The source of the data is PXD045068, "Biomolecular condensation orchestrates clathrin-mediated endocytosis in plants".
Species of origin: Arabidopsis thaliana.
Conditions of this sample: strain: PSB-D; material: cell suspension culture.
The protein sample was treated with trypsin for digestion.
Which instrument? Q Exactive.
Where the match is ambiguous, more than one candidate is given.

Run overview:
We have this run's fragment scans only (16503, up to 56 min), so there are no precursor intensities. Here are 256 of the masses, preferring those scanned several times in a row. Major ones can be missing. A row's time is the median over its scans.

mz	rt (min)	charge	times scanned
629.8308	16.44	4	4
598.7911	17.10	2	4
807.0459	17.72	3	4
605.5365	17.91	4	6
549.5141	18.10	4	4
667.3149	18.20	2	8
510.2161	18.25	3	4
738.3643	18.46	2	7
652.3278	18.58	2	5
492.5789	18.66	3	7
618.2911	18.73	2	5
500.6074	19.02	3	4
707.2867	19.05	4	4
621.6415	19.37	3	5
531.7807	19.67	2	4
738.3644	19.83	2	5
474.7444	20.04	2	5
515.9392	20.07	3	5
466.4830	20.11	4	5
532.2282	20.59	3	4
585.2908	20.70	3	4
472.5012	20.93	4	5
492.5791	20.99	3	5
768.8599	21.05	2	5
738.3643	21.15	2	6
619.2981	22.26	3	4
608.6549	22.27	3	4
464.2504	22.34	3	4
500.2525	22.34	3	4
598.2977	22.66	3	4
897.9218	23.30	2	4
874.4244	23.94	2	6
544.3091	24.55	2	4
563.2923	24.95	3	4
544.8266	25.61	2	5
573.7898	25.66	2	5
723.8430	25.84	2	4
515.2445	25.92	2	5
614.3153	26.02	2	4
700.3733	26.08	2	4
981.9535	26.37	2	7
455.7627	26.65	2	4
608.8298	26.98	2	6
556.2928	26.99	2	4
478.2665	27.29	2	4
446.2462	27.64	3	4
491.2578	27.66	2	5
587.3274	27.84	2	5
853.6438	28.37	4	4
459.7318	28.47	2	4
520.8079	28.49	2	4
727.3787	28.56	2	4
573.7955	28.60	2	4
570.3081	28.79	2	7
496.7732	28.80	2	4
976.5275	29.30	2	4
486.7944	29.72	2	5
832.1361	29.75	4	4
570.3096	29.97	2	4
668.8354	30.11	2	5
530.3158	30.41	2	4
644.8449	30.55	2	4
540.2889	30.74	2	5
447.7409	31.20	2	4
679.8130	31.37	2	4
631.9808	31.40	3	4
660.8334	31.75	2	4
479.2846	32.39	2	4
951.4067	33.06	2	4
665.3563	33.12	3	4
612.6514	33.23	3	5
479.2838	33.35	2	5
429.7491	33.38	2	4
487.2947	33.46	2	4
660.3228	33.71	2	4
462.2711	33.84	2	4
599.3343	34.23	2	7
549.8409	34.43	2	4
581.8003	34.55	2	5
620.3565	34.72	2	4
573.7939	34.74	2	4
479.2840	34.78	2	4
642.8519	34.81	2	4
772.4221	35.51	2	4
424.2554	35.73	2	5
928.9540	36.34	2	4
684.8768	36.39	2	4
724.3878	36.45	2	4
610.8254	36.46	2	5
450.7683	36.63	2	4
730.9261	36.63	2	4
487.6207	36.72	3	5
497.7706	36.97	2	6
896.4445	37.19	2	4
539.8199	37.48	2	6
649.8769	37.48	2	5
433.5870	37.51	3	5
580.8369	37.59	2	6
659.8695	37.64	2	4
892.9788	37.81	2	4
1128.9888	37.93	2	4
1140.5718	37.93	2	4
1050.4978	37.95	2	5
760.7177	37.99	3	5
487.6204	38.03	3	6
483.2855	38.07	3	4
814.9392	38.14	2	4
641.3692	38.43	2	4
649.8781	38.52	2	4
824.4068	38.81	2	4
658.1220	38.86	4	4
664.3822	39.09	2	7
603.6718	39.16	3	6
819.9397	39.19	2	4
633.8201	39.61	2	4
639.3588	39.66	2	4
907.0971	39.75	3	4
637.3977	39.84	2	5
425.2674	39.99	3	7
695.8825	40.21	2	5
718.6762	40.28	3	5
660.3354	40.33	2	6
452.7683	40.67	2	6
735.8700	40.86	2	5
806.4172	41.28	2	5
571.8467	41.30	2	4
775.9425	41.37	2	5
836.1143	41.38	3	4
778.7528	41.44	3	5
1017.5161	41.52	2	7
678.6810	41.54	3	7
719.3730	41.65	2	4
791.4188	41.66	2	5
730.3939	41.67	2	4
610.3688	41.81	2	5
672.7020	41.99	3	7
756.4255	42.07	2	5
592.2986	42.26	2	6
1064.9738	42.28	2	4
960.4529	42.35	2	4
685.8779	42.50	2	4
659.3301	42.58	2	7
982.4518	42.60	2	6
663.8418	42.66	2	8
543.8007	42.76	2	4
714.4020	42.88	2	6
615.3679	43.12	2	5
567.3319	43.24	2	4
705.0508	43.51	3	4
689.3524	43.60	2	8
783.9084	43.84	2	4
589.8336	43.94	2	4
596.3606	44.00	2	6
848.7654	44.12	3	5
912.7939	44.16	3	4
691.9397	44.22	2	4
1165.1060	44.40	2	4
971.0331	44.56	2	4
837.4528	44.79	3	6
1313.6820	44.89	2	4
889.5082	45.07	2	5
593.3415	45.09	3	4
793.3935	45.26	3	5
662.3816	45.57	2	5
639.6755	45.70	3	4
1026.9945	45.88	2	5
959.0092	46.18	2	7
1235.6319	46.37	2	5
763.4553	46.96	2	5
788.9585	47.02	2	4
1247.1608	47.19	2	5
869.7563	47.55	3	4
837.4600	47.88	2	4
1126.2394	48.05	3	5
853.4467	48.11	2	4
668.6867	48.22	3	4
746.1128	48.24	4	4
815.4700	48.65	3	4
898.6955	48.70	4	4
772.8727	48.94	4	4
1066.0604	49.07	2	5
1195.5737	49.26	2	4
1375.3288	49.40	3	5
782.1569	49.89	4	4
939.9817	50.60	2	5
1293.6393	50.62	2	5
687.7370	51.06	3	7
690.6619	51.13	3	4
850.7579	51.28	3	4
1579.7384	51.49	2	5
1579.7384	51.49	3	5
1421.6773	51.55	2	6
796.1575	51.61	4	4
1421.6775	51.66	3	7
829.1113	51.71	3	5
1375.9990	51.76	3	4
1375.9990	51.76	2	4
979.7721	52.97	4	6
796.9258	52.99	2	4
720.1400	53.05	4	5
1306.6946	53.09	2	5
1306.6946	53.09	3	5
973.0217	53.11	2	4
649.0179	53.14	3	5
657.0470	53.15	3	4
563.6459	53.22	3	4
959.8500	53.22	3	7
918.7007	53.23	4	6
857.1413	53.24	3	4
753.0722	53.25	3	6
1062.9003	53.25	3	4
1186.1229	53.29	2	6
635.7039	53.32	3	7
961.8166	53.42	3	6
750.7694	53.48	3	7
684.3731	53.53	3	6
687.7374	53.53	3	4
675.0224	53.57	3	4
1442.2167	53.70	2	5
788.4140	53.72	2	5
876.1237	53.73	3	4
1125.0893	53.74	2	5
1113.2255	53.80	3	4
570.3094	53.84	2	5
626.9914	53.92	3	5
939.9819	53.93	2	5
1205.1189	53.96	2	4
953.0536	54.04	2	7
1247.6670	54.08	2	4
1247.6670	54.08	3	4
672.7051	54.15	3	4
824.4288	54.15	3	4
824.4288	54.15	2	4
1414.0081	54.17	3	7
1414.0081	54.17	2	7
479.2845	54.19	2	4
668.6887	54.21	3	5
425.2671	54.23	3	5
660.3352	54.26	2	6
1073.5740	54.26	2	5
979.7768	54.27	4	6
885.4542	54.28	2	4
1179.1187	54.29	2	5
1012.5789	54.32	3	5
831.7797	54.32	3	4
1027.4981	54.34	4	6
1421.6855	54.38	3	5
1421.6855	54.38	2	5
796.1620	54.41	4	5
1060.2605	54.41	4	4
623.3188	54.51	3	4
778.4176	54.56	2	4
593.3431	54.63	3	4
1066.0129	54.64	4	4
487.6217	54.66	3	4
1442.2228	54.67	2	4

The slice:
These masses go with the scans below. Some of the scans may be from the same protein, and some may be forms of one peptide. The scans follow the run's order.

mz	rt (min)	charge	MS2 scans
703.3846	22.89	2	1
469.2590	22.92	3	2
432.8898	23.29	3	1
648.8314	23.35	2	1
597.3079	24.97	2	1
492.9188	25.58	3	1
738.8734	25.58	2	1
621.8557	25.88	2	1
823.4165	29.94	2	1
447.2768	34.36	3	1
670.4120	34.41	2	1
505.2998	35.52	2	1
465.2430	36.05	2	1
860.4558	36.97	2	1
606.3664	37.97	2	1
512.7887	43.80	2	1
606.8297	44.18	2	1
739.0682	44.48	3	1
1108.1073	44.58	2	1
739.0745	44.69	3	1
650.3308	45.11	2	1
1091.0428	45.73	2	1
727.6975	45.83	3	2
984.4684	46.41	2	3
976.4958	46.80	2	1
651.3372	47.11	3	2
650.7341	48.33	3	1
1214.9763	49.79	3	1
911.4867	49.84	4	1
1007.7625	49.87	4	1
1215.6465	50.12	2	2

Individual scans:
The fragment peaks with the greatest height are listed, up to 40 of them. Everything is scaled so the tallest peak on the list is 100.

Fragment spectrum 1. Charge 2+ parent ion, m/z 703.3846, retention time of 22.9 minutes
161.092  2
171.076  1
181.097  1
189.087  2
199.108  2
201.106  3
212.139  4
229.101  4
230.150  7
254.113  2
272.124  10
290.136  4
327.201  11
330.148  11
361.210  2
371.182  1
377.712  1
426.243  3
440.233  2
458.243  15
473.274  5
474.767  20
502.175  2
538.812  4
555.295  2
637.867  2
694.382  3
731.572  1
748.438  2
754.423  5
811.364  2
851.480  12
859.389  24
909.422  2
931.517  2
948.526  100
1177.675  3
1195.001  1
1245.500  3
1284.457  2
ID: MPTKPPPPSQAVR [almost certain, 99%]
Assigned peaks:
161.092  2 n/a
171.076  1 n/a
181.097  1 int PT-H2O
189.087  2 n/a
199.108  2 int PT
201.106  3 a2
212.139  4 int TK-H2O
229.101  4 b2
230.150  7 int TK
254.113  2 n/a
272.124  10 n/a
290.136  4 n/a
327.201  11 int PTK
330.148  11 b3
361.210  2 n/a
371.182  1 n/a
377.712  1 y7++
426.243  3 y8++
440.233  2 b4-H2O
458.243  15 b4
473.274  5 y4
474.767  20 y9++
502.175  2 n/a
538.812  4 y10++
555.295  2 b5
637.867  2 y12++
694.382  3 p-H2O++
731.572  1 n/a
748.438  2 n/a
754.423  5 y7
811.364  2 n/a
851.480  12 y8
859.389  24 n/a
909.422  2 n/a
931.517  2 y9-NH3
948.526  100 y9
1177.675  3 y11
1195.001  1 n/a
1245.500  3 n/a
1284.457  2 n/a

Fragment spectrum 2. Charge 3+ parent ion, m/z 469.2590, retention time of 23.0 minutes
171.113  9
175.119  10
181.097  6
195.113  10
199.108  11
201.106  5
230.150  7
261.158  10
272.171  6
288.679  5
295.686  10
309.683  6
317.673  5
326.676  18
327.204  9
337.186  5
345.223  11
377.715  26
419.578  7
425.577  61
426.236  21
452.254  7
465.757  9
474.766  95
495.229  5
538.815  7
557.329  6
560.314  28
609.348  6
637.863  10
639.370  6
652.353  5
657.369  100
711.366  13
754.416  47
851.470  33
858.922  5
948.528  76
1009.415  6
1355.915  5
The same neutral mass as scan 1, at another charge and at about the same time. Recurring here: that scan's y7, y7++, y8, y8++, y9, y9++, y10++ and y12++.
ID: MPTKPPPPSQAVR [almost certain, 99%]
Assigned peaks:
171.113  9 int AV
175.119  10 y1
181.097  6 int PT-H2O
195.113  10 int PP
199.108  11 int PT
201.106  5 a2
230.150  7 int TK
261.158  10 n/a
272.171  6 n/a
288.679  5 n/a
295.686  10 n/a
309.683  6 n/a
317.673  5 b6-H2O++
326.676  18 b6++
327.204  9 int PTK
337.186  5 n/a
345.223  11 y3
377.715  26 y7++
419.578  7 n/a
425.577  61 y12+++
426.236  21 y8++
452.254  7 n/a
465.757  9 y9-H2O++
474.766  95 y9++
495.229  5 n/a
538.815  7 y10++
557.329  6 n/a
560.314  28 y5
609.348  6 n/a
637.863  10 y12++
639.370  6 n/a
652.353  5 b6
657.369  100 y6
711.366  13 n/a
754.416  47 y7
851.470  33 y8
858.922  5 n/a
948.528  76 y9
1009.415  6 n/a
1355.915  5 n/a

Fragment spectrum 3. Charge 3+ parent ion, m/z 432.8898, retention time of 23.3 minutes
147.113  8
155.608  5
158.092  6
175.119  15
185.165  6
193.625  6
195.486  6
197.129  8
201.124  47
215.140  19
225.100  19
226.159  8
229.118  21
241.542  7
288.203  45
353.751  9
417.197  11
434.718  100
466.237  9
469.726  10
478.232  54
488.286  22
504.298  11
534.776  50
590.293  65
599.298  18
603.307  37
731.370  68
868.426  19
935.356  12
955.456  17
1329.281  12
ID: VELSHQDAELR [almost certain, 99%]
Assigned peaks:
147.113  8 n/a
155.608  5 n/a
158.092  6 y1-NH3
175.119  15 y1
185.165  6 n/a
193.625  6 n/a
195.486  6 n/a
197.129  8 n/a
201.124  47 a2
215.140  19 n/a
225.100  19 int SH
226.159  8 n/a
229.118  21 b2
241.542  7 n/a
288.203  45 y2
353.751  9 n/a
417.197  11 n/a
434.718  100 y7++
466.237  9 n/a
469.726  10 y8-NH3++
478.232  54 y8++
488.286  22 y4
504.298  11 n/a
534.776  50 y9++
590.293  65 y10-H2O++
599.298  18 y10++
603.307  37 y5
731.370  68 y6
868.426  19 y7
935.356  12 n/a
955.456  17 y8
1329.281  12 n/a

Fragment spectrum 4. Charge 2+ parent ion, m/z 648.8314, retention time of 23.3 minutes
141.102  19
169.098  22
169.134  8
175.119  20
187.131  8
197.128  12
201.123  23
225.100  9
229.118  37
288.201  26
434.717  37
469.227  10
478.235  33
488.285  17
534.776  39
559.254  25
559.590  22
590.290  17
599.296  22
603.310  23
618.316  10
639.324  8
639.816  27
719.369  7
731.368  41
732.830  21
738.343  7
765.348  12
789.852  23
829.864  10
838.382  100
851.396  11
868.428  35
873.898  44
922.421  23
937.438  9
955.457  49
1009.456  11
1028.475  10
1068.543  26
The same neutral mass as scan 3, in a different charge state and at about the same time. Shared peaks include scan 3's y5, y6, y7, y7++, y8, y8++, y9++ and y10++.
ID: VELSHQDAELR [almost certain, 99%]
Assigned peaks:
141.102  19 n/a
169.098  22 n/a
169.134  8 n/a
175.119  20 y1
187.131  8 n/a
197.128  12 n/a
201.123  23 a2
225.100  9 int SH
229.118  37 b2
288.201  26 y2
434.717  37 y7++
469.227  10 y8-H2O++
478.235  33 y8++
488.285  17 y4
534.776  39 y9++
559.254  25 n/a
559.590  22 n/a
590.290  17 y10-H2O++
599.296  22 y10++
603.310  23 y5
618.316  10 n/a
639.324  8 n/a
639.816  27 n/a
719.369  7 n/a
731.368  41 y6
732.830  21 n/a
738.343  7 n/a
765.348  12 n/a
789.852  23 n/a
829.864  10 n/a
838.382  100 n/a
851.396  11 y7-NH3
868.428  35 y7
873.898  44 n/a
922.421  23 n/a
937.438  9 n/a
955.457  49 y8
1009.456  11 b9
1028.475  10 n/a
1068.543  26 y9

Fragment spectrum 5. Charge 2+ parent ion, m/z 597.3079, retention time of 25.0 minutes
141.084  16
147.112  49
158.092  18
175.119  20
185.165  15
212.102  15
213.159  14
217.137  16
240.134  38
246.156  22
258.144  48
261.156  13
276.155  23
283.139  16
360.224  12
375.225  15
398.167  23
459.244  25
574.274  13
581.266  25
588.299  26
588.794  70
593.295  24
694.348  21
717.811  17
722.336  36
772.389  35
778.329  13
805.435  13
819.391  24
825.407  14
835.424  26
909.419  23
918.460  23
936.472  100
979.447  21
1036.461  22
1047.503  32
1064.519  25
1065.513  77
ID: KETLESMVEK [almost certain, 99%]
Assigned peaks:
141.084  16 n/a
147.112  49 y1
158.092  18 n/a
175.119  20 n/a
185.165  15 n/a
212.102  15 n/a
213.159  14 n/a
217.137  16 n/a
240.134  38 b2-H2O
246.156  22 n/a
258.144  48 b2
261.156  13 n/a
276.155  23 y2
283.139  16 n/a
360.224  12 n/a
375.225  15 y3
398.167  23 n/a
459.244  25 n/a
574.274  13 n/a
581.266  25 n/a
588.299  26 p-H2O++
588.794  70 p-NH3++
593.295  24 y5
694.348  21 n/a
717.811  17 n/a
722.336  36 y6
772.389  35 n/a
778.329  13 n/a
805.435  13 n/a
819.391  24 b7
825.407  14 n/a
835.424  26 y7
909.419  23 n/a
918.460  23 b8
936.472  100 y8
979.447  21 n/a
1036.461  22 n/a
1047.503  32 b9
1064.519  25 n/a
1065.513  77 y9

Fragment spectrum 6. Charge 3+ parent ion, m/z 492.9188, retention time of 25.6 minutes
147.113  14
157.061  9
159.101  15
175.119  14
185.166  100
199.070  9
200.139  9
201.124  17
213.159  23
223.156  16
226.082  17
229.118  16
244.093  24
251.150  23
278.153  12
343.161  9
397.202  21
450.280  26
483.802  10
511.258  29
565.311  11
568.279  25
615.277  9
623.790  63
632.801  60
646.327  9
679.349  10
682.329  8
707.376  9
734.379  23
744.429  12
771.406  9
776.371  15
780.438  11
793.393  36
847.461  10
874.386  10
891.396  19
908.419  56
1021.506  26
ID: LVENLDNNDFRK [almost certain, 99%]
Assigned peaks:
147.113  14 y1
157.061  9 n/a
159.101  15 n/a
175.119  14 n/a
185.166  100 a2
199.070  9 n/a
200.139  9 n/a
201.124  17 int VE-CO
213.159  23 b2
223.156  16 n/a
226.082  17 int EN-H2O
229.118  16 int VE
244.093  24 int EN
251.150  23 n/a
278.153  12 n/a
343.161  9 int VEN
397.202  21 y6++
450.280  26 y3
483.802  10 n/a
511.258  29 y8++
565.311  11 y4
568.279  25 y9++
615.277  9 n/a
623.790  63 y10-H2O++
632.801  60 y10++
646.327  9 n/a
679.349  10 y5
682.329  8 y11++
707.376  9 n/a
734.379  23 n/a
744.429  12 n/a
771.406  9 n/a
776.371  15 y6-NH3
780.438  11 n/a
793.393  36 y6
847.461  10 n/a
874.386  10 n/a
891.396  19 y7-NH3
908.419  56 y7
1021.506  26 y8

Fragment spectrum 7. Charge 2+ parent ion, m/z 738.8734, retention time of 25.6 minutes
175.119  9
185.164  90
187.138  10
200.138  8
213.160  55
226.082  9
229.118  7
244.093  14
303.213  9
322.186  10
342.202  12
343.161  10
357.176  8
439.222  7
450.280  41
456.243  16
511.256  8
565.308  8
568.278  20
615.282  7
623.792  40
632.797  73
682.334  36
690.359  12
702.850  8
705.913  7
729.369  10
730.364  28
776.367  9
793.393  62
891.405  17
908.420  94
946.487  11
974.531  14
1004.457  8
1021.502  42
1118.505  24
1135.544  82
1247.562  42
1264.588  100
Same neutral mass as scan 6, in a different charge state and at about the same time. Recurring here: that scan's y4, y6, y7, y8, y8++, y9++, y10++ and y11++.
ID: LVENLDNNDFRK [almost certain, 99%]
Assigned peaks:
175.119  9 n/a
185.164  90 a2
187.138  10 n/a
200.138  8 n/a
213.160  55 b2
226.082  9 int EN-H2O
229.118  7 int VE
244.093  14 int EN
303.213  9 y2
322.186  10 n/a
342.202  12 b3
343.161  10 int VEN
357.176  8 int ENL
439.222  7 b4-NH3
450.280  41 y3
456.243  16 b4
511.256  8 y8++
565.308  8 y4
568.278  20 y9++
615.282  7 n/a
623.792  40 y10-H2O++
632.797  73 y10++
682.334  36 y11++
690.359  12 n/a
702.850  8 n/a
705.913  7 n/a
729.369  10 n/a
730.364  28 p-NH3++
776.367  9 y6-NH3
793.393  62 y6
891.405  17 n/a
908.420  94 y7
946.487  11 n/a
974.531  14 n/a
1004.457  8 n/a
1021.502  42 y8
1118.505  24 n/a
1135.544  82 y9
1247.562  42 y10-NH3
1264.588  100 y10

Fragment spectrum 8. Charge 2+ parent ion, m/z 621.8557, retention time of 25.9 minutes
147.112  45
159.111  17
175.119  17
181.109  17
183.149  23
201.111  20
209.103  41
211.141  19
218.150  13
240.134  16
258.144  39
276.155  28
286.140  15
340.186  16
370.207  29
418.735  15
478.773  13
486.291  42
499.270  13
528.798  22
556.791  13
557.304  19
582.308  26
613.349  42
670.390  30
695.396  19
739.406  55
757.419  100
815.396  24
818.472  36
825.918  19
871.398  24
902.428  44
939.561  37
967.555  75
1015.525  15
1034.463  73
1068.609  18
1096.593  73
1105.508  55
ID: RIESALSPLEK [almost certain, 99%]
Assigned peaks:
147.112  45 y1
159.111  17 n/a
175.119  17 n/a
181.109  17 n/a
183.149  23 n/a
201.111  20 n/a
209.103  41 n/a
211.141  19 n/a
218.150  13 n/a
240.134  16 n/a
258.144  39 y2-H2O
276.155  28 y2
286.140  15 n/a
340.186  16 int PLE
370.207  29 b7-H2O++
418.735  15 b8-H2O++
478.773  13 n/a
486.291  42 y4
499.270  13 n/a
528.798  22 n/a
556.791  13 n/a
557.304  19 b5
582.308  26 n/a
613.349  42 n/a
670.390  30 b6
695.396  19 n/a
739.406  55 b7-H2O
757.419  100 b7
815.396  24 n/a
818.472  36 n/a
825.918  19 n/a
871.398  24 n/a
902.428  44 n/a
939.561  37 a9
967.555  75 b9
1015.525  15 n/a
1034.463  73 n/a
1068.609  18 a10
1096.593  73 b10
1105.508  55 n/a

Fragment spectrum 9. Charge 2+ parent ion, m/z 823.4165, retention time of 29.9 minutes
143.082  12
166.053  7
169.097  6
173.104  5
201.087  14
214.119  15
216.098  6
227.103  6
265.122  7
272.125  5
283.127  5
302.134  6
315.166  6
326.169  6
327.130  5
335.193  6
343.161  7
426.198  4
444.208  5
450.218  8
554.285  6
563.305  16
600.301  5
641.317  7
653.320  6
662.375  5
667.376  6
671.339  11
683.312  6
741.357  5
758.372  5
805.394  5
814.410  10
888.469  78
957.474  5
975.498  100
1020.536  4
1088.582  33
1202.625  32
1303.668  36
ID: AAAETNLSPEVLDSTK [almost certain, 99%]
Assigned peaks:
143.082  12 b2
166.053  7 n/a
169.097  6 n/a
173.104  5 n/a
201.087  14 int AE
214.119  15 b3
216.098  6 int TN
227.103  6 int PE
265.122  7 n/a
272.125  5 int AAE
283.127  5 n/a
302.134  6 int AET
315.166  6 a4
326.169  6 int PEV
327.130  5 n/a
335.193  6 y3
343.161  7 b4
426.198  4 b5-H2O
444.208  5 b5
450.218  8 y4
554.285  6 int PEVLD
563.305  16 y5
600.301  5 n/a
641.317  7 int PEVLDS
653.320  6 b7-H2O
662.375  5 y6
667.376  6 n/a
671.339  11 b7
683.312  6 n/a
741.357  5 n/a
758.372  5 b8
805.394  5 n/a
814.410  10 p-H2O++
888.469  78 y8
957.474  5 n/a
975.498  100 y9
1020.536  4 n/a
1088.582  33 y10
1202.625  32 y11
1303.668  36 y12

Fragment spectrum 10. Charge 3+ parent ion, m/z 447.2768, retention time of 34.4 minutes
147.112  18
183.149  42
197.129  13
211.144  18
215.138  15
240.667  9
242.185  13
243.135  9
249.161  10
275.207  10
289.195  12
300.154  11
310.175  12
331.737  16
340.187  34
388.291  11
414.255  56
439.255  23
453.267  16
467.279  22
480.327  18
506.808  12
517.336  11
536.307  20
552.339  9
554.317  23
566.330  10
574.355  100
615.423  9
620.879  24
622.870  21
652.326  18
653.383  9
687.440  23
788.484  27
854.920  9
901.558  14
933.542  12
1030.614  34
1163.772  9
ID: VPIEITIGELKK [almost certain, 99%]
Assigned peaks:
147.112  18 y1
183.149  42 int PI-CO
197.129  13 b2
211.144  18 int PI
215.138  15 int IT
240.667  9 n/a
242.185  13 int LK
243.135  9 int IE
249.161  10 n/a
275.207  10 y2
289.195  12 n/a
300.154  11 int IGE
310.175  12 n/a
331.737  16 n/a
340.187  34 int PIE
388.291  11 y3
414.255  56 y11+++
439.255  23 b4
453.267  16 int PIEI
467.279  22 n/a
480.327  18 n/a
506.808  12 y9-H2O++
517.336  11 y4
536.307  20 n/a
552.339  9 b5
554.317  23 int PIEIT
566.330  10 n/a
574.355  100 y5
615.423  9 n/a
620.879  24 y11++
622.870  21 n/a
652.326  18 n/a
653.383  9 b6
687.440  23 y6
788.484  27 y7
854.920  9 n/a
901.558  14 n/a
933.542  12 n/a
1030.614  34 y9
1163.772  9 n/a

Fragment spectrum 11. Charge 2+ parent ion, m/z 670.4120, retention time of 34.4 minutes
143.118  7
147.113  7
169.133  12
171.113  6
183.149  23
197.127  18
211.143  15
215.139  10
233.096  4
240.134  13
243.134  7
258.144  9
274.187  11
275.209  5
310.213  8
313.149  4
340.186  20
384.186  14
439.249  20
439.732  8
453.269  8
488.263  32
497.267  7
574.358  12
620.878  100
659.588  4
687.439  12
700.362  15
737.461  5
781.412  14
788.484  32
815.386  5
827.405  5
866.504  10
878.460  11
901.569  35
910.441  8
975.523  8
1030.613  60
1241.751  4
The same neutral mass as scan 10, at another charge and at about the same time. Recurring here: that scan's b4, y1, y2, y5, y6, y7, y9 and y11++.
ID: VPIEITIGELKK [almost certain, 99%]
Assigned peaks:
143.118  7 int IG-CO
147.113  7 y1
169.133  12 a2
171.113  6 int IG
183.149  23 int PI-CO
197.127  18 b2
211.143  15 int PI
215.139  10 int IT
233.096  4 n/a
240.134  13 n/a
243.134  7 int IE
258.144  9 n/a
274.187  11 n/a
275.209  5 y2
310.213  8 b3
313.149  4 n/a
340.186  20 int PIE
384.186  14 n/a
439.249  20 b4
439.732  8 n/a
453.269  8 int PIEI
488.263  32 n/a
497.267  7 n/a
574.358  12 y5
620.878  100 y11++
659.588  4 n/a
687.439  12 y6
700.362  15 n/a
737.461  5 n/a
781.412  14 n/a
788.484  32 y7
815.386  5 n/a
827.405  5 n/a
866.504  10 n/a
878.460  11 n/a
901.569  35 y8
910.441  8 n/a
975.523  8 n/a
1030.613  60 y9
1241.751  4 n/a

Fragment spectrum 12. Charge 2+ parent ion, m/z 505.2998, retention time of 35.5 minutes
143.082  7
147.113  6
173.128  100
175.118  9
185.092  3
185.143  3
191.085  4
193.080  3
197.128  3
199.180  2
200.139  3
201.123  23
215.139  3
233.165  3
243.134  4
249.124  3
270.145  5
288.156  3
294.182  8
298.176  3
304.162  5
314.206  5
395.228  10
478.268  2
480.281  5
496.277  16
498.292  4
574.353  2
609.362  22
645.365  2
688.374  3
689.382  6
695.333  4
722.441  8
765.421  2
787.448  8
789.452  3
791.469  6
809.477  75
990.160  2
ID: SISILTTFK [almost certain, 99%]
Assigned peaks:
143.082  7 n/a
147.113  6 y1
173.128  100 a2
175.118  9 n/a
185.092  3 n/a
185.143  3 n/a
191.085  4 n/a
193.080  3 n/a
197.128  3 int LT-H2O
199.180  2 n/a
200.139  3 n/a
201.123  23 b2
215.139  3 int LT
233.165  3 n/a
243.134  4 n/a
249.124  3 int TF
270.145  5 b3-H2O
288.156  3 b3
294.182  8 y2
298.176  3 n/a
304.162  5 n/a
314.206  5 int ISI
395.228  10 y3
478.268  2 y4-H2O
480.281  5 n/a
496.277  16 y4
498.292  4 n/a
574.353  2 n/a
609.362  22 y5
645.365  2 n/a
688.374  3 n/a
689.382  6 n/a
695.333  4 n/a
722.441  8 y6
765.421  2 n/a
787.448  8 n/a
789.452  3 n/a
791.469  6 y7-H2O
809.477  75 y7
990.160  2 n/a

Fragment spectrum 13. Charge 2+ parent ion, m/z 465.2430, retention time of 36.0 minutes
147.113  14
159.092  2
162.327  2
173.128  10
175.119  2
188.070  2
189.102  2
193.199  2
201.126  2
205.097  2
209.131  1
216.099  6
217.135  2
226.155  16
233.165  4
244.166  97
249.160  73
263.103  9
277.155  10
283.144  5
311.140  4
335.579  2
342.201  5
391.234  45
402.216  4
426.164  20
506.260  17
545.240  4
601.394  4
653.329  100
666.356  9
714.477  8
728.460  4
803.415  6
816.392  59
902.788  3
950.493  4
ID: LYFDFPK [almost certain, 99%]
Assigned peaks:
147.113  14 y1
159.092  2 n/a
162.327  2 n/a
173.128  10 n/a
175.119  2 n/a
188.070  2 n/a
189.102  2 n/a
193.199  2 n/a
201.126  2 n/a
205.097  2 n/a
209.131  1 n/a
216.099  6 n/a
217.135  2 n/a
226.155  16 y2-H2O
233.165  4 n/a
244.166  97 y2
249.160  73 a2
263.103  9 int FD
277.155  10 b2
283.144  5 int YF-CO
311.140  4 int YF
335.579  2 n/a
342.201  5 n/a
391.234  45 y3
402.216  4 n/a
426.164  20 int YFD
506.260  17 y4
545.240  4 n/a
601.394  4 n/a
653.329  100 y5
666.356  9 n/a
714.477  8 n/a
728.460  4 n/a
803.415  6 n/a
816.392  59 y6
902.788  3 n/a
950.493  4 n/a

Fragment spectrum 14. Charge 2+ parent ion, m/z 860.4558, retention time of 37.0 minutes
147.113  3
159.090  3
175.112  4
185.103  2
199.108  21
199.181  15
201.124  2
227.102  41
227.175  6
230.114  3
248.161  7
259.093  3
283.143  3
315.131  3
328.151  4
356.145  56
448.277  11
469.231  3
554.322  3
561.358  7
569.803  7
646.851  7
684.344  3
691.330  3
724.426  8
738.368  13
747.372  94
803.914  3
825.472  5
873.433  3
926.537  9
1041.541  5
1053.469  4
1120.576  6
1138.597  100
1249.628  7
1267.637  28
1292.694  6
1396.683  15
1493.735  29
ID: LLPEEPDTTYLSLTK [almost certain, 99%]
Assigned peaks:
147.113  3 y1
159.090  3 n/a
175.112  4 n/a
185.103  2 n/a
199.108  21 int PE-CO
199.181  15 a2
201.124  2 int LS
227.102  41 int PE
227.175  6 b2
230.114  3 n/a
248.161  7 y2
259.093  3 int EE
283.143  3 n/a
315.131  3 n/a
328.151  4 n/a
356.145  56 int PEE
448.277  11 y4
469.231  3 int LPEE
554.322  3 n/a
561.358  7 y5
569.803  7 y10++
646.851  7 n/a
684.344  3 n/a
691.330  3 int PDTTYL
724.426  8 y6
738.368  13 y13-H2O++
747.372  94 y13++
803.914  3 y14++
825.472  5 y7
873.433  3 n/a
926.537  9 n/a
1041.541  5 y9
1053.469  4 n/a
1120.576  6 n/a
1138.597  100 y10
1249.628  7 y11-H2O
1267.637  28 y11
1292.694  6 n/a
1396.683  15 y12
1493.735  29 y13

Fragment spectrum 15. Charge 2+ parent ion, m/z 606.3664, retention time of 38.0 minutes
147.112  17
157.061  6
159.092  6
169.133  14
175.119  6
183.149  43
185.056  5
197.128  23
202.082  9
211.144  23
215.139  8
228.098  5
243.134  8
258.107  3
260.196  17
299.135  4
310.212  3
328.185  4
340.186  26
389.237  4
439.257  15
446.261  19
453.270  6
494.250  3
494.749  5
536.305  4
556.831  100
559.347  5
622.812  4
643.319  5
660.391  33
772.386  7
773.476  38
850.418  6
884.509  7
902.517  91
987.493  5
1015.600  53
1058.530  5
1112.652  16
Against scan 10, this peptide measures about 128.09 Da lighter. Recurring here: scan 10's b2, b4 and y1. Moved by the same mass: scan 10's y3 to 260.196 (y2 here), y4 to 389.237 (y3 here), y5 to 446.261 (y4 here), y6 to 559.347 (y5 here), y7 to 660.391 (y6 here).
ID: VPIEITIGELK [almost certain, 99%]
Assigned peaks:
147.112  17 y1
157.061  6 n/a
159.092  6 n/a
169.133  14 a2
175.119  6 n/a
183.149  43 int PI-CO
185.056  5 n/a
197.128  23 b2
202.082  9 n/a
211.144  23 int PI
215.139  8 int IT
228.098  5 n/a
243.134  8 int IE
258.107  3 n/a
260.196  17 y2
299.135  4 n/a
310.212  3 b3
328.185  4 n/a
340.186  26 int PIE
389.237  4 y3
439.257  15 b4
446.261  19 y4
453.270  6 int PIEI
494.250  3 n/a
494.749  5 n/a
536.305  4 n/a
556.831  100 y10++
559.347  5 y5
622.812  4 n/a
643.319  5 n/a
660.391  33 y6
772.386  7 n/a
773.476  38 y7
850.418  6 n/a
884.509  7 y8-H2O
902.517  91 y8
987.493  5 n/a
1015.600  53 y9
1058.530  5 n/a
1112.652  16 y10

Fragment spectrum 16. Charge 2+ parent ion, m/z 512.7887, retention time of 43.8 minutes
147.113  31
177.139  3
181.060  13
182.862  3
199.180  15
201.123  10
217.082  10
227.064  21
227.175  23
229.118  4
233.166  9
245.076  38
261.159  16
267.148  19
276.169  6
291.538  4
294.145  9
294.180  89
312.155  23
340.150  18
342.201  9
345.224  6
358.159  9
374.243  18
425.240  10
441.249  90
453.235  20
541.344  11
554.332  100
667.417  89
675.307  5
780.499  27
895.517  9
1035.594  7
ID: EDILLFFK [almost certain, 99%]
Assigned peaks:
147.113  31 y1
177.139  3 n/a
181.060  13 n/a
182.862  3 n/a
199.180  15 int IL-CO
201.123  10 int DI-CO
217.082  10 a2
227.064  21 b2-H2O
227.175  23 int IL
229.118  4 int DI
233.166  9 int LF-CO
245.076  38 b2
261.159  16 int LF
267.148  19 n/a
276.169  6 y2-H2O
291.538  4 n/a
294.145  9 n/a
294.180  89 y2
312.155  23 n/a
340.150  18 b3-H2O
342.201  9 int DIL
345.224  6 n/a
358.159  9 b3
374.243  18 int LLF
425.240  10 n/a
441.249  90 y3
453.235  20 b4-H2O
541.344  11 n/a
554.332  100 y4
667.417  89 y5
675.307  5 n/a
780.499  27 y6
895.517  9 y7
1035.594  7 n/a

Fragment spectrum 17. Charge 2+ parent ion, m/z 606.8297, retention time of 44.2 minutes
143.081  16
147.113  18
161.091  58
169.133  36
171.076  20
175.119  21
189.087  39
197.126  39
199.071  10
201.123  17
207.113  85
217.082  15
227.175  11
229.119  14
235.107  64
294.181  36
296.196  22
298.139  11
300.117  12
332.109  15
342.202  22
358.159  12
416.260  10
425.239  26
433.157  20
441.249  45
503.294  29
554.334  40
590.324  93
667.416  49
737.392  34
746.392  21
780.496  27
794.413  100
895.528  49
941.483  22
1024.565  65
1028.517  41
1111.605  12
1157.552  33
Against scan 16, this peptide measures about 188.08 Da heavier. The peaks in common include scan 16's y1, y2, y3, y4, y5, y6 and y7. Shifted by that mass: that scan's b2 to 433.157 (b4 here).
ID: TSEDILLFFK [almost certain, 99%]
Assigned peaks:
143.081  16 n/a
147.113  18 y1
161.091  58 a2
169.133  36 n/a
171.076  20 b2-H2O
175.119  21 n/a
189.087  39 b2
197.126  39 n/a
199.071  10 n/a
201.123  17 n/a
207.113  85 n/a
217.082  15 n/a
227.175  11 n/a
229.119  14 n/a
235.107  64 n/a
294.181  36 y2
296.196  22 n/a
298.139  11 n/a
300.117  12 b3-H2O
332.109  15 int SED
342.202  22 int DIL
358.159  12 int EDI
416.260  10 n/a
425.239  26 n/a
433.157  20 b4
441.249  45 y3
503.294  29 n/a
554.334  40 y4
590.324  93 n/a
667.416  49 y5
737.392  34 n/a
746.392  21 n/a
780.496  27 y6
794.413  100 n/a
895.528  49 y7
941.483  22 n/a
1024.565  65 y8
1028.517  41 n/a
1111.605  12 y9
1157.552  33 n/a

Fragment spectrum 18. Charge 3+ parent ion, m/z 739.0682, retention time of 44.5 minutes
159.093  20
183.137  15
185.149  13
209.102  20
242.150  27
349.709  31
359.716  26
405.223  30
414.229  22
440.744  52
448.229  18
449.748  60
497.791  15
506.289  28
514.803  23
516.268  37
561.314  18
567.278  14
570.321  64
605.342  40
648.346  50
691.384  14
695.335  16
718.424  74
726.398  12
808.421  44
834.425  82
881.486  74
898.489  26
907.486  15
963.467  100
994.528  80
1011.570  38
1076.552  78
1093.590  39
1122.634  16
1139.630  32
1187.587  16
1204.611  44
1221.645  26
ID: AHAVHPITALQIEWSLWSR [highly likely, 90%]
Assigned peaks:
159.093  20 immonium W
183.137  15 n/a
185.149  13 n/a
209.102  20 b2
242.150  27 int LQ
349.709  31 n/a
359.716  26 n/a
405.223  30 b8-H2O++
414.229  22 b8++
440.744  52 b9-H2O++
448.229  18 y3
449.748  60 b9++
497.791  15 n/a
506.289  28 b10++
514.803  23 n/a
516.268  37 b5
561.314  18 y4
567.278  14 n/a
570.321  64 b11++
605.342  40 n/a
648.346  50 y5
691.384  14 b13++
695.335  16 n/a
718.424  74 n/a
726.398  12 b7
808.421  44 n/a
834.425  82 y6
881.486  74 n/a
898.489  26 b9
907.486  15 n/a
963.467  100 y7
994.528  80 n/a
1011.570  38 b10
1076.552  78 y8
1093.590  39 n/a
1122.634  16 n/a
1139.630  32 b11
1187.587  16 y9-NH3
1204.611  44 y9
1221.645  26 n/a
Likely interfering peptide: HVSPAILYIQVSVLQEQYK, 3+, precursor 739.07. Ions: y4 567.278, b6 605.342, y5 695.335, b7 718.424, y6 808.421, b8 881.486, y7 907.486, y9 1093.590, b10 1122.634, y10 1221.645

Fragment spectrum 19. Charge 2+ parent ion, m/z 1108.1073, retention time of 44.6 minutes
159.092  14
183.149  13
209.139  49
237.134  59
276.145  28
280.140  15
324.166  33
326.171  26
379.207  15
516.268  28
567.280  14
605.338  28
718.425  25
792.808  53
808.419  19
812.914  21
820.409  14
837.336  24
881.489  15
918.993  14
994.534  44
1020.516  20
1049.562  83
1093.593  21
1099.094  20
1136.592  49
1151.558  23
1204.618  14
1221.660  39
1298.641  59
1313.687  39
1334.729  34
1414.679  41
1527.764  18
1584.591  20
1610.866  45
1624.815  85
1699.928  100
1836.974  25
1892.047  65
ID: HVSPAILYIQVSVLQEQYK [almost certain, 99%]
Assigned peaks:
159.092  14 n/a
183.149  13 n/a
209.139  49 a2
237.134  59 b2
276.145  28 n/a
280.140  15 n/a
324.166  33 b3
326.171  26 n/a
379.207  15 n/a
516.268  28 n/a
567.280  14 y4
605.338  28 b6
718.425  25 b7
792.808  53 n/a
808.419  19 y6
812.914  21 n/a
820.409  14 n/a
837.336  24 n/a
881.489  15 b8
918.993  14 n/a
994.534  44 y8
1020.516  20 n/a
1049.562  83 n/a
1093.593  21 y9
1099.094  20 p-H2O++
1136.592  49 n/a
1151.558  23 n/a
1204.618  14 y10-NH3
1221.660  39 y10
1298.641  59 n/a
1313.687  39 n/a
1334.729  34 y11
1414.679  41 n/a
1527.764  18 n/a
1584.591  20 n/a
1610.866  45 y13
1624.815  85 n/a
1699.928  100 n/a
1836.974  25 n/a
1892.047  65 y16

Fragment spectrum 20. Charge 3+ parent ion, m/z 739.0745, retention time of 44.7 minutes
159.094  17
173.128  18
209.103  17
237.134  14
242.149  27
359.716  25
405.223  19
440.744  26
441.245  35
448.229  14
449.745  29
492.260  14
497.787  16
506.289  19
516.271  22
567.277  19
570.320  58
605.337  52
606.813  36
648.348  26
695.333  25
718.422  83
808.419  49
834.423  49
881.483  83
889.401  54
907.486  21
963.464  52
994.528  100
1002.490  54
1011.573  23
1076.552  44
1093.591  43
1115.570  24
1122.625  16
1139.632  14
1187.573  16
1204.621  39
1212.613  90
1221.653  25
Same neutral mass as scan 19, at another charge and at about the same time. Recurring here: scan 19's b6, b7, b8, y4, y6, y8, y9 and y10.
ID: HVSPAILYIQVSVLQEQYK [almost certain, 99%]
Assigned peaks:
159.094  17 n/a
173.128  18 n/a
209.103  17 n/a
237.134  14 b2
242.149  27 int IQ
359.716  25 b7++
405.223  19 n/a
440.744  26 n/a
441.245  35 b8++
448.229  14 n/a
449.745  29 n/a
492.260  14 b5
497.787  16 b9++
506.289  19 n/a
516.271  22 n/a
567.277  19 y4
570.320  58 n/a
605.337  52 b6
606.813  36 n/a
648.348  26 n/a
695.333  25 y5
718.422  83 b7
808.419  49 y6
834.423  49 n/a
881.483  83 b8
889.401  54 n/a
907.486  21 y7
963.464  52 n/a
994.528  100 y8
1002.490  54 n/a
1011.573  23 n/a
1076.552  44 y9-NH3
1093.591  43 y9
1115.570  24 n/a
1122.625  16 b10
1139.632  14 n/a
1187.573  16 n/a
1204.621  39 y10-NH3
1212.613  90 n/a
1221.653  25 y10
Likely interfering peptide: AHAVHPITALQIEWSLWSR, 3+, precursor 739.07. Ions: b2 209.103, y3 448.229, y5 648.348, y6 834.423, y7 963.464, b10 1011.573, b11 1139.632

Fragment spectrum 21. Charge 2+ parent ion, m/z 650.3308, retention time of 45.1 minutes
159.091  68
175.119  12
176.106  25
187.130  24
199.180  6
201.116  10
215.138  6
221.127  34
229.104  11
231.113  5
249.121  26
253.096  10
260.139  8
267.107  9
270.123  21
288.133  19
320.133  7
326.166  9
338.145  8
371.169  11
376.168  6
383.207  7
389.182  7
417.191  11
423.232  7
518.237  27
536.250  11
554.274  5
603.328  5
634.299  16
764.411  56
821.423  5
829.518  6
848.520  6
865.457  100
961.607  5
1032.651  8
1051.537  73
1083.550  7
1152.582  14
ID: FTWTIPMFTR [almost certain, 99%]
Assigned peaks:
159.091  68 immonium W
175.119  12 y1
176.106  25 n/a
187.130  24 n/a
199.180  6 n/a
201.116  10 n/a
215.138  6 int TI
221.127  34 a2
229.104  11 n/a
231.113  5 b2-H2O
249.121  26 b2
253.096  10 n/a
260.139  8 int TW-CO
267.107  9 n/a
270.123  21 int TW-H2O
288.133  19 int TW
320.133  7 n/a
326.166  9 y5++
338.145  8 n/a
371.169  11 int TWT-H2O
376.168  6 int PMF
383.207  7 n/a
389.182  7 int TWT
417.191  11 b3-H2O
423.232  7 y3
518.237  27 b4-H2O
536.250  11 b4
554.274  5 y4
603.328  5 n/a
634.299  16 y5-NH3
764.411  56 y6
821.423  5 n/a
829.518  6 n/a
848.520  6 n/a
865.457  100 y7
961.607  5 n/a
1032.651  8 n/a
1051.537  73 y8
1083.550  7 n/a
1152.582  14 y9

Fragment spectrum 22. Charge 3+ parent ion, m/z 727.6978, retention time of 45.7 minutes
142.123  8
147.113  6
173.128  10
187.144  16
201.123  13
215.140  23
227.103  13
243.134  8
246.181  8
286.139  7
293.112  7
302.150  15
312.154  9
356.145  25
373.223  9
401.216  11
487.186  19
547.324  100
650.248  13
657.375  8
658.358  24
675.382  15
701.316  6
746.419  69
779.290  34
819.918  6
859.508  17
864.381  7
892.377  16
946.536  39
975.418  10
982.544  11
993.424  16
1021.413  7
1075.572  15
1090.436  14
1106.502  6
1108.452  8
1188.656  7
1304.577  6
ID: LTPEEMYELESLAQPGFVK [almost certain, 99%]
Assigned peaks:
142.123  8 n/a
147.113  6 y1
173.128  10 int SL-CO
187.144  16 a2
201.123  13 int SL
215.140  23 b2
227.103  13 int PE
243.134  8 int EL
246.181  8 y2
286.139  7 n/a
293.112  7 int YE
302.150  15 int PGF
312.154  9 n/a
356.145  25 int PEE
373.223  9 n/a
401.216  11 int PGFV
487.186  19 int PEEM
547.324  100 y5
650.248  13 int PEEMY
657.375  8 n/a
658.358  24 y6-NH3
675.382  15 y6
701.316  6 b6
746.419  69 y7
779.290  34 int PEEMYE
819.918  6 n/a
859.508  17 y8
864.381  7 b7
892.377  16 n/a
946.536  39 y9
975.418  10 b8-H2O
982.544  11 n/a
993.424  16 b8
1021.413  7 n/a
1075.572  15 y10
1090.436  14 n/a
1106.502  6 b9
1108.452  8 n/a
1188.656  7 y11
1304.577  6 b11-H2O

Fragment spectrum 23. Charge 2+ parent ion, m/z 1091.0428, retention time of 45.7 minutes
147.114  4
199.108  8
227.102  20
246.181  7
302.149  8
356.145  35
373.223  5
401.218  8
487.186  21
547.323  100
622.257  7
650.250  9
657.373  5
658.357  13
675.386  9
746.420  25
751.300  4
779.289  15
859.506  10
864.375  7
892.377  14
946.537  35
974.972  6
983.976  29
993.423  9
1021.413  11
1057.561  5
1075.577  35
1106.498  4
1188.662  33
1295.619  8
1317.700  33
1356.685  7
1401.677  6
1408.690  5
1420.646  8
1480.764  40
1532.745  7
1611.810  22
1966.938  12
Same neutral mass as scan 22, in a different charge state and at about the same time. The peaks in common include scan 22's y2, y5, y6, y7, y8, y9, y10 and y11.
ID: LTPEEMYELESLAQPGFVK [almost certain, 99%]
Assigned peaks:
147.114  4 y1
199.108  8 int TP
227.102  20 int PE
246.181  7 y2
302.149  8 int PGF
356.145  35 int PEE
373.223  5 n/a
401.218  8 int PGFV
487.186  21 int PEEM
547.323  100 y5
622.257  7 n/a
650.250  9 int PEEMY
657.373  5 n/a
658.357  13 y6-NH3
675.386  9 y6
746.420  25 y7
751.300  4 n/a
779.289  15 int PEEMYE
859.506  10 y8
864.375  7 b7
892.377  14 n/a
946.537  35 y9
974.972  6 y17-H2O++
983.976  29 y17++
993.423  9 b8
1021.413  11 n/a
1057.561  5 y10-H2O
1075.577  35 y10
1106.498  4 b9
1188.662  33 y11
1295.619  8 n/a
1317.700  33 y12
1356.685  7 n/a
1401.677  6 n/a
1408.690  5 n/a
1420.646  8 n/a
1480.764  40 y13
1532.745  7 n/a
1611.810  22 y14
1966.938  12 y17

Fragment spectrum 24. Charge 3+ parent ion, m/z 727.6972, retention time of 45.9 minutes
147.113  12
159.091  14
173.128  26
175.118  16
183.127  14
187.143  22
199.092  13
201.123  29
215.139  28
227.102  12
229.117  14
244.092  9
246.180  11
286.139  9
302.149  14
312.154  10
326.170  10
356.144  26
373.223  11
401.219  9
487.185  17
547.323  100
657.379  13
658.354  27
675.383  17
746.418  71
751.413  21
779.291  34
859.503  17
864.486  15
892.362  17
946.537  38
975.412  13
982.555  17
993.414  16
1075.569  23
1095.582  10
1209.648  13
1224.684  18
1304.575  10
The same neutral mass as scan 23, at another charge and at about the same time. Shared peaks include scan 23's y1, y2, y5, y6, y7, y8, y9 and y10.
ID: LTPEEMYELESLAQPGFVK [almost certain, 99%]
Assigned peaks:
147.113  12 y1
159.091  14 n/a
173.128  26 int SL-CO
175.118  16 n/a
183.127  14 n/a
187.143  22 a2
199.092  13 n/a
201.123  29 int SL
215.139  28 b2
227.102  12 int PE
229.117  14 n/a
244.092  9 n/a
246.180  11 y2
286.139  9 n/a
302.149  14 int PGF
312.154  10 n/a
326.170  10 n/a
356.144  26 int PEE
373.223  11 n/a
401.219  9 int PGFV
487.185  17 int PEEM
547.323  100 y5
657.379  13 n/a
658.354  27 y6-NH3
675.383  17 y6
746.418  71 y7
751.413  21 n/a
779.291  34 int PEEMYE
859.503  17 y8
864.486  15 n/a
892.362  17 n/a
946.537  38 y9
975.412  13 b8-H2O
982.555  17 n/a
993.414  16 b8
1075.569  23 y10
1095.582  10 n/a
1209.648  13 n/a
1224.684  18 n/a
1304.575  10 b11-H2O

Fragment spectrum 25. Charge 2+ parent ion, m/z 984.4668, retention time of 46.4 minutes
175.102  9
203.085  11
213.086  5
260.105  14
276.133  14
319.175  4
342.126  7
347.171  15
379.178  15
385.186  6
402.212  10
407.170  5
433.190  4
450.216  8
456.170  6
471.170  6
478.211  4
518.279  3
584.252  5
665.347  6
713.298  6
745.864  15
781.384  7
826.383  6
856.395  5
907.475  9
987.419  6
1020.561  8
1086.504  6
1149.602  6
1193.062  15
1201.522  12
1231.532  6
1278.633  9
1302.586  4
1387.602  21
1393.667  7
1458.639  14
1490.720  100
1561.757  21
ID: MAGFAPDEEIELFEEIK [almost certain, 99%]
Assigned peaks:
175.102  9 n/a
203.085  11 b2
213.086  5 int PD
260.105  14 b3
276.133  14 int AGF
319.175  4 n/a
342.126  7 int PDE
347.171  15 int AGFA
379.178  15 a4
385.186  6 n/a
402.212  10 n/a
407.170  5 b4
433.190  4 n/a
450.216  8 a5
456.170  6 n/a
471.170  6 int PDEE
478.211  4 b5
518.279  3 y4
584.252  5 int PDEEI
665.347  6 y5
713.298  6 int PDEEIE
745.864  15 y12++
781.384  7 y13++
826.383  6 n/a
856.395  5 n/a
907.475  9 y7
987.419  6 n/a
1020.561  8 y8
1086.504  6 n/a
1149.602  6 y9
1193.062  15 n/a
1201.522  12 n/a
1231.532  6 n/a
1278.633  9 y10
1302.586  4 n/a
1387.602  21 n/a
1393.667  7 y11
1458.639  14 n/a
1490.720  100 y12
1561.757  21 y13
Likely interfering peptide: LEGPIAWDVMYNFEQR, 2+, precursor 984.47. Ions: y6 856.395, y8 1086.504, y9 1201.522, y10 1387.602, y11 1458.639

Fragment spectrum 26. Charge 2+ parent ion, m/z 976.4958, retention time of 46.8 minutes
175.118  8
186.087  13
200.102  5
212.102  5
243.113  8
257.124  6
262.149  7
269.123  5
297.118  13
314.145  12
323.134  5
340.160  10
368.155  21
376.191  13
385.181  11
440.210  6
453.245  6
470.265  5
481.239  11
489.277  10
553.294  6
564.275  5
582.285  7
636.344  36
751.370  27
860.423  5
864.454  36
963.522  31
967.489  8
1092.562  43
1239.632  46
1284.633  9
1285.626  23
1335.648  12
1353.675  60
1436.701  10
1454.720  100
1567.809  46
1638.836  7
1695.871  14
ID: ANAGALTNFEVLDFLNSR [almost certain, 98%]
Assigned peaks:
175.118  8 y1
186.087  13 b2
200.102  5 int AGA
212.102  5 n/a
243.113  8 n/a
257.124  6 b3
262.149  7 y2
269.123  5 n/a
297.118  13 b4-NH3
314.145  12 b4
323.134  5 n/a
340.160  10 n/a
368.155  21 b5-NH3
376.191  13 y3
385.181  11 b5
440.210  6 n/a
453.245  6 n/a
470.265  5 n/a
481.239  11 b6-NH3
489.277  10 y4
553.294  6 n/a
564.275  5 n/a
582.285  7 b7-NH3
636.344  36 y5
751.370  27 y6
860.423  5 b9
864.454  36 y7
963.522  31 y8
967.489  8 p-H2O++
1092.562  43 y9
1239.632  46 y10
1284.633  9 n/a
1285.626  23 n/a
1335.648  12 n/a
1353.675  60 y11
1436.701  10 y12-H2O
1454.720  100 y12
1567.809  46 y13
1638.836  7 y14
1695.871  14 y15

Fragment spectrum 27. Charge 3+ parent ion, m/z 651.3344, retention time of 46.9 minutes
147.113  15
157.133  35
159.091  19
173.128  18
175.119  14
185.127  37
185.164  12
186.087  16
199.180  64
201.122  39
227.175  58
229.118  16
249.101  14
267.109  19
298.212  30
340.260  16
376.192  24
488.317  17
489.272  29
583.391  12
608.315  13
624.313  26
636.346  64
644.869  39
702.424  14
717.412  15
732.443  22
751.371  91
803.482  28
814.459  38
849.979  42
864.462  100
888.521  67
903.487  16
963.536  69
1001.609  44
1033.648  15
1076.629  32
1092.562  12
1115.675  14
Same neutral mass as scan 26, at another charge and at about the same time. The peaks in common include scan 26's y1, y3, y4, y5, y6, y7, y8 and y9.
ID: ANAGALTNFEVLDFLNSR [almost certain, 99%]
Assigned peaks:
147.113  15 n/a
157.133  35 n/a
159.091  19 n/a
173.128  18 n/a
175.119  14 y1
185.127  37 n/a
185.164  12 n/a
186.087  16 b2
199.180  64 n/a
201.122  39 n/a
227.175  58 n/a
229.118  16 n/a
249.101  14 n/a
267.109  19 n/a
298.212  30 n/a
340.260  16 n/a
376.192  24 y3
488.317  17 n/a
489.272  29 y4
583.391  12 n/a
608.315  13 n/a
624.313  26 n/a
636.346  64 y5
644.869  39 n/a
702.424  14 n/a
717.412  15 n/a
732.443  22 n/a
751.371  91 y6
803.482  28 n/a
814.459  38 n/a
849.979  42 n/a
864.462  100 y7
888.521  67 n/a
903.487  16 n/a
963.536  69 y8
1001.609  44 n/a
1033.648  15 n/a
1076.629  32 n/a
1092.562  12 y9
1115.675  14 n/a

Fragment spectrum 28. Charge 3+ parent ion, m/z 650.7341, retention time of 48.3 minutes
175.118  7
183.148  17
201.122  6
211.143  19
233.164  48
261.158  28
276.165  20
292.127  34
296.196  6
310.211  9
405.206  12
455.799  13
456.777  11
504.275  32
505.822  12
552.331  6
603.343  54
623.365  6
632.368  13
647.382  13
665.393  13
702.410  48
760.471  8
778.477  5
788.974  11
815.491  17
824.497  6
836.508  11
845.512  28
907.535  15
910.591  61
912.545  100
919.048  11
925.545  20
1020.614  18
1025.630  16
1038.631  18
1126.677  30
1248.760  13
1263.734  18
ID: LFLSILHTIPLVVVETR [highly likely, 90%]
Assigned peaks:
175.118  7 y1
183.148  17 int IP-CO
201.122  6 int LS
211.143  19 int IP
233.164  48 a2
261.158  28 b2
276.165  20 y2
292.127  34 n/a
296.196  6 n/a
310.211  9 int PLV
405.206  12 y3
455.799  13 n/a
456.777  11 y8++
504.275  32 y4
505.822  12 n/a
552.331  6 n/a
603.343  54 y5
623.365  6 y11-H2O++
632.368  13 y11++
647.382  13 n/a
665.393  13 n/a
702.410  48 y6
760.471  8 n/a
778.477  5 n/a
788.974  11 y14++
815.491  17 y7
824.497  6 b7
836.508  11 y15-H2O++
845.512  28 y15++
907.535  15 b8-H2O
910.591  61 n/a
912.545  100 y8
919.048  11 y16++
925.545  20 b8
1020.614  18 b9-H2O
1025.630  16 y9
1038.631  18 b9
1126.677  30 y10
1248.760  13 b11
1263.734  18 y11

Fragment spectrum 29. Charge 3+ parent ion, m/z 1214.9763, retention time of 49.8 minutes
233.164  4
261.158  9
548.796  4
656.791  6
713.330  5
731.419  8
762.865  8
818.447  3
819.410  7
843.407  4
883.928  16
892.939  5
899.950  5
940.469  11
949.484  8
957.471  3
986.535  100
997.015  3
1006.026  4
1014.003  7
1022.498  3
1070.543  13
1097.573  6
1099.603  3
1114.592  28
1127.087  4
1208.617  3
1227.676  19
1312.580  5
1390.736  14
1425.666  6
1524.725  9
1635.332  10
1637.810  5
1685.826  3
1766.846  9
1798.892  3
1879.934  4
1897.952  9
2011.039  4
ID: FLIPLETERPMENDLVLELYLQPASPLAAGFR [highly likely, 90%]
Assigned peaks:
233.164  4 a2
261.158  9 b2
548.796  4 y11-H2O++
656.791  6 n/a
713.330  5 n/a
731.419  8 y7
762.865  8 n/a
818.447  3 y8
819.410  7 n/a
843.407  4 b14++
883.928  16 n/a
892.939  5 n/a
899.950  5 b15++
940.469  11 n/a
949.484  8 b16++
957.471  3 n/a
986.535  100 y10
997.015  3 b17-H2O++
1006.026  4 b17++
1014.003  7 n/a
1022.498  3 n/a
1070.543  13 b18++
1097.573  6 y11-NH3
1099.603  3 b9
1114.592  28 y11
1127.087  4 b19++
1208.617  3 b20++
1227.676  19 y12
1312.580  5 n/a
1390.736  14 y13
1425.666  6 n/a
1524.725  9 n/a
1635.332  10 y29++
1637.810  5 n/a
1685.826  3 n/a
1766.846  9 n/a
1798.892  3 b15
1879.934  4 b16-H2O
1897.952  9 b16
2011.039  4 b17

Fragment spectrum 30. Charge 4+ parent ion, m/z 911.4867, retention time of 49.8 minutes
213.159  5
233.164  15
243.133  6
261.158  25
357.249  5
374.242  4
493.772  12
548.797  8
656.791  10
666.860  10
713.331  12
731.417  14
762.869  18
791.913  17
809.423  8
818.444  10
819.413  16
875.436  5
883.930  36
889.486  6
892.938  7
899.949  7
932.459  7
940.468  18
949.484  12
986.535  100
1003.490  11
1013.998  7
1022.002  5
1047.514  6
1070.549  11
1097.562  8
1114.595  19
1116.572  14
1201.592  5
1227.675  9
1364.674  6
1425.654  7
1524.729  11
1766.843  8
Same neutral mass as scan 29, at another charge and at about the same time. Shared peaks include that scan's b15++, b16++, b18++, y7, y8, y10, y11 and y12.
ID: FLIPLETERPMENDLVLELYLQPASPLAAGFR [highly likely, 90%]
Assigned peaks:
213.159  5 int LV
233.164  15 a2
243.133  6 int LE
261.158  25 b2
357.249  5 n/a
374.242  4 b3
493.772  12 y10++
548.797  8 y11-H2O++
656.791  10 n/a
666.860  10 n/a
713.331  12 n/a
731.417  14 y7
762.869  18 n/a
791.913  17 n/a
809.423  8 n/a
818.444  10 y8
819.413  16 n/a
875.436  5 n/a
883.930  36 n/a
889.486  6 y9
892.938  7 n/a
899.949  7 b15++
932.459  7 n/a
940.468  18 n/a
949.484  12 b16++
986.535  100 y10
1003.490  11 n/a
1013.998  7 n/a
1022.002  5 n/a
1047.514  6 n/a
1070.549  11 b18++
1097.562  8 y11-NH3
1114.595  19 y11
1116.572  14 n/a
1201.592  5 n/a
1227.675  9 y12
1364.674  6 n/a
1425.654  7 n/a
1524.729  11 n/a
1766.843  8 n/a

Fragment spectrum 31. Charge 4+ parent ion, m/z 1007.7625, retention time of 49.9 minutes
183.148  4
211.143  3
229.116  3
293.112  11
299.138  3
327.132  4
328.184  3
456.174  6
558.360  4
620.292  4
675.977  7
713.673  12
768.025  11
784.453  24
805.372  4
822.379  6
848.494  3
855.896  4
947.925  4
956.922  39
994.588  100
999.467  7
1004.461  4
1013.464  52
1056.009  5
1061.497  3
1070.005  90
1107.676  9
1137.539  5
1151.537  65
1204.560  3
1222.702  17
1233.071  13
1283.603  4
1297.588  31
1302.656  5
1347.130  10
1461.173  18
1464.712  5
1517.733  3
ID: GVDHLSDMLVHYNQTSDILYYEVLDIPLPELQGLK [highly likely, 90%]
Assigned peaks:
183.148  4 int IP-CO
211.143  3 int IP
229.116  3 int DI
293.112  11 int YE
299.138  3 int YY-CO
327.132  4 int YY
328.184  3 int VLD
456.174  6 int YYE
558.360  4 y5
620.292  4 n/a
675.977  7 b18+++
713.673  12 b19+++
768.025  11 b20+++
784.453  24 y7
805.372  4 b14++
822.379  6 b21+++
848.494  3 n/a
855.896  4 b15++
947.925  4 b17-H2O++
956.922  39 b17++
994.588  100 y9
999.467  7 n/a
1004.461  4 b18-H2O++
1013.464  52 b18++
1056.009  5 n/a
1061.497  3 b19-NH3++
1070.005  90 b19++
1107.676  9 y10
1137.539  5 n/a
1151.537  65 b20++
1204.560  3 b11
1222.702  17 y11
1233.071  13 b21++
1283.603  4 n/a
1297.588  31 b22++
1302.656  5 n/a
1347.130  10 b23++
1461.173  18 b25++
1464.712  5 n/a
1517.733  3 b26++

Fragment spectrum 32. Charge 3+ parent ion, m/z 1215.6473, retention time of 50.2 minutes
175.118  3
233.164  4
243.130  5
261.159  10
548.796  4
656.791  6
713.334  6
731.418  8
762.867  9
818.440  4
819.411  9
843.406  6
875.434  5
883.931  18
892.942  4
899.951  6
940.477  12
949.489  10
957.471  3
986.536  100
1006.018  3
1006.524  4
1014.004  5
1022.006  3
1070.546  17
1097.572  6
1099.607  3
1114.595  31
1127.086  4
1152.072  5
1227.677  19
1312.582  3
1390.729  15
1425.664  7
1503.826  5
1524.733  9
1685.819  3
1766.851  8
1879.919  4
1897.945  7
ID: FLIPLETERPMENDLVLELYLQPASPLAAGFR at M+2 [highly likely, 90%]
Assigned peaks:
175.118  3 y1
233.164  4 a2
243.130  5 n/a
261.159  10 b2
548.796  4 y11-H2O++
656.791  6 n/a
713.334  6 n/a
731.418  8 y7
762.867  9 n/a
818.440  4 y8
819.411  9 n/a
843.406  6 b14++
875.434  5 n/a
883.931  18 n/a
892.942  4 n/a
899.951  6 b15++
940.477  12 b16-H2O++
949.489  10 b16++
957.471  3 n/a
986.536  100 y10
1006.018  3 b17++
1006.524  4 b17++ 13C
1014.004  5 n/a
1022.006  3 n/a
1070.546  17 b18++
1097.572  6 y11-NH3
1099.607  3 b9
1114.595  31 y11
1127.086  4 b19++
1152.072  5 n/a
1227.677  19 y12
1312.582  3 n/a
1390.729  15 y13
1425.664  7 n/a
1503.826  5 y14
1524.733  9 n/a
1685.819  3 b14
1766.851  8 n/a
1879.919  4 n/a
1897.945  7 b16

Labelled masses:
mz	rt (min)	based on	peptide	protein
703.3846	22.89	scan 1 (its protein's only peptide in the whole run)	MPTKPPPPSQAVR	RGGB (rests on one peptide)
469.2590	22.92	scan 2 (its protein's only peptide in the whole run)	MPTKPPPPSQAVR	RGGB (rests on one peptide)
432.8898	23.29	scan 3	VELSHQDAELR	UBP13
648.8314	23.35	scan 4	VELSHQDAELR	UBP13
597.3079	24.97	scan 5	KETLESMVEK	WAVE5
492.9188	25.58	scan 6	LVENLDNNDFRK	a variant or close relative of At1g60730
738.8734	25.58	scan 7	LVENLDNNDFRK	a variant or close relative of At1g60730
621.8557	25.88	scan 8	RIESALSPLEK	WAVE5
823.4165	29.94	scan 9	AAAETNLSPEVLDSTK	WAVE5
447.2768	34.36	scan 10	VPIEITIGELKK	At1g60730
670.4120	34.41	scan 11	VPIEITIGELKK	At1g60730
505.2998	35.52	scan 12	SISILTTFK	At1g60730
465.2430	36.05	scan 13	LYFDFPK	SAC9
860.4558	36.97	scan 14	LLPEEPDTTYLSLTK	WAVE5
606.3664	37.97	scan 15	VPIEITIGELK	At1g60730
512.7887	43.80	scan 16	EDILLFFK	UBP13 (or a close relative)
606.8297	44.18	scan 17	TSEDILLFFK	UBP13
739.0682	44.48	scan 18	AHAVHPITALQIEWSLWSR	At1g60730
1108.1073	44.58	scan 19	HVSPAILYIQVSVLQEQYK	SAC9
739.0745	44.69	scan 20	HVSPAILYIQVSVLQEQYK	SAC9
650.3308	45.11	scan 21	FTWTIPMFTR	UBP13
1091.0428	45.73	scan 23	LTPEEMYELESLAQPGFVK	a variant or close relative of At1g60730
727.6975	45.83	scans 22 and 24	LTPEEMYELESLAQPGFVK	a variant or close relative of At1g60730
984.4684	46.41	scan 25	MAGFAPDEEIELFEEIK	UBP13
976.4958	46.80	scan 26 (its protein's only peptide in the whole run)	ANAGALTNFEVLDFLNSR	RNA polymerase Rpb4/RPC9 core domain-containing protein (A0A5S9XGQ4) (rests on one peptide)
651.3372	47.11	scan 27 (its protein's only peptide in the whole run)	ANAGALTNFEVLDFLNSR	RNA polymerase Rpb4/RPC9 core domain-containing protein (A0A5S9XGQ4) (rests on one peptide)
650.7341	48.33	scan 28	LFLSILHTIPLVVVETR	At1g62020
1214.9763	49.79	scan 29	FLIPLETERPMENDLVLELYLQPASPLAAGFR	SAC9
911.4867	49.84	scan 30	FLIPLETERPMENDLVLELYLQPASPLAAGFR	SAC9
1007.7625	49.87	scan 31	GVDHLSDMLVHYNQTSDILYYEVLDIPLPELQGLK	UBP13 (or a close relative)
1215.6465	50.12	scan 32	FLIPLETERPMENDLVLELYLQPASPLAAGFR at M+2	SAC9

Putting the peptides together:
- Scans 3, 4, 16, 17, 21, 25 and 31: 6 peptides of Ubiquitin C-terminal hydrolase 13 (UBP13, Q84WU2). These scans cover residues 56-65, 687-696, 729-745, 866-900 and 938-948 of its 1115 residues. 2 of the peptides could also come from a close relative.
- Scans 5, 8, 9 and 14: 4 peptides of Scar-like domain-containing protein WAVE 5 (WAVE5, Q5XPK0). These scans cover residues 83-93, 359-368, 786-801 and 834-848 of its 2028 residues.
- Scans 6, 7, 10, 11, 12, 15, 18, 22, 23 and 24: 6 peptides of Probable aldo-keto reductase 5 (At1g60730, Q9ASZ9) or of its close relatives.
- Scans 13, 19, 20, 29, 30 and 32: 3 peptides of Probable phosphoinositide phosphatase SAC9 (SAC9, Q7XZU0). These scans cover residues 1458-1489, 1523-1541 and 1559-1565 of its 1630 residues.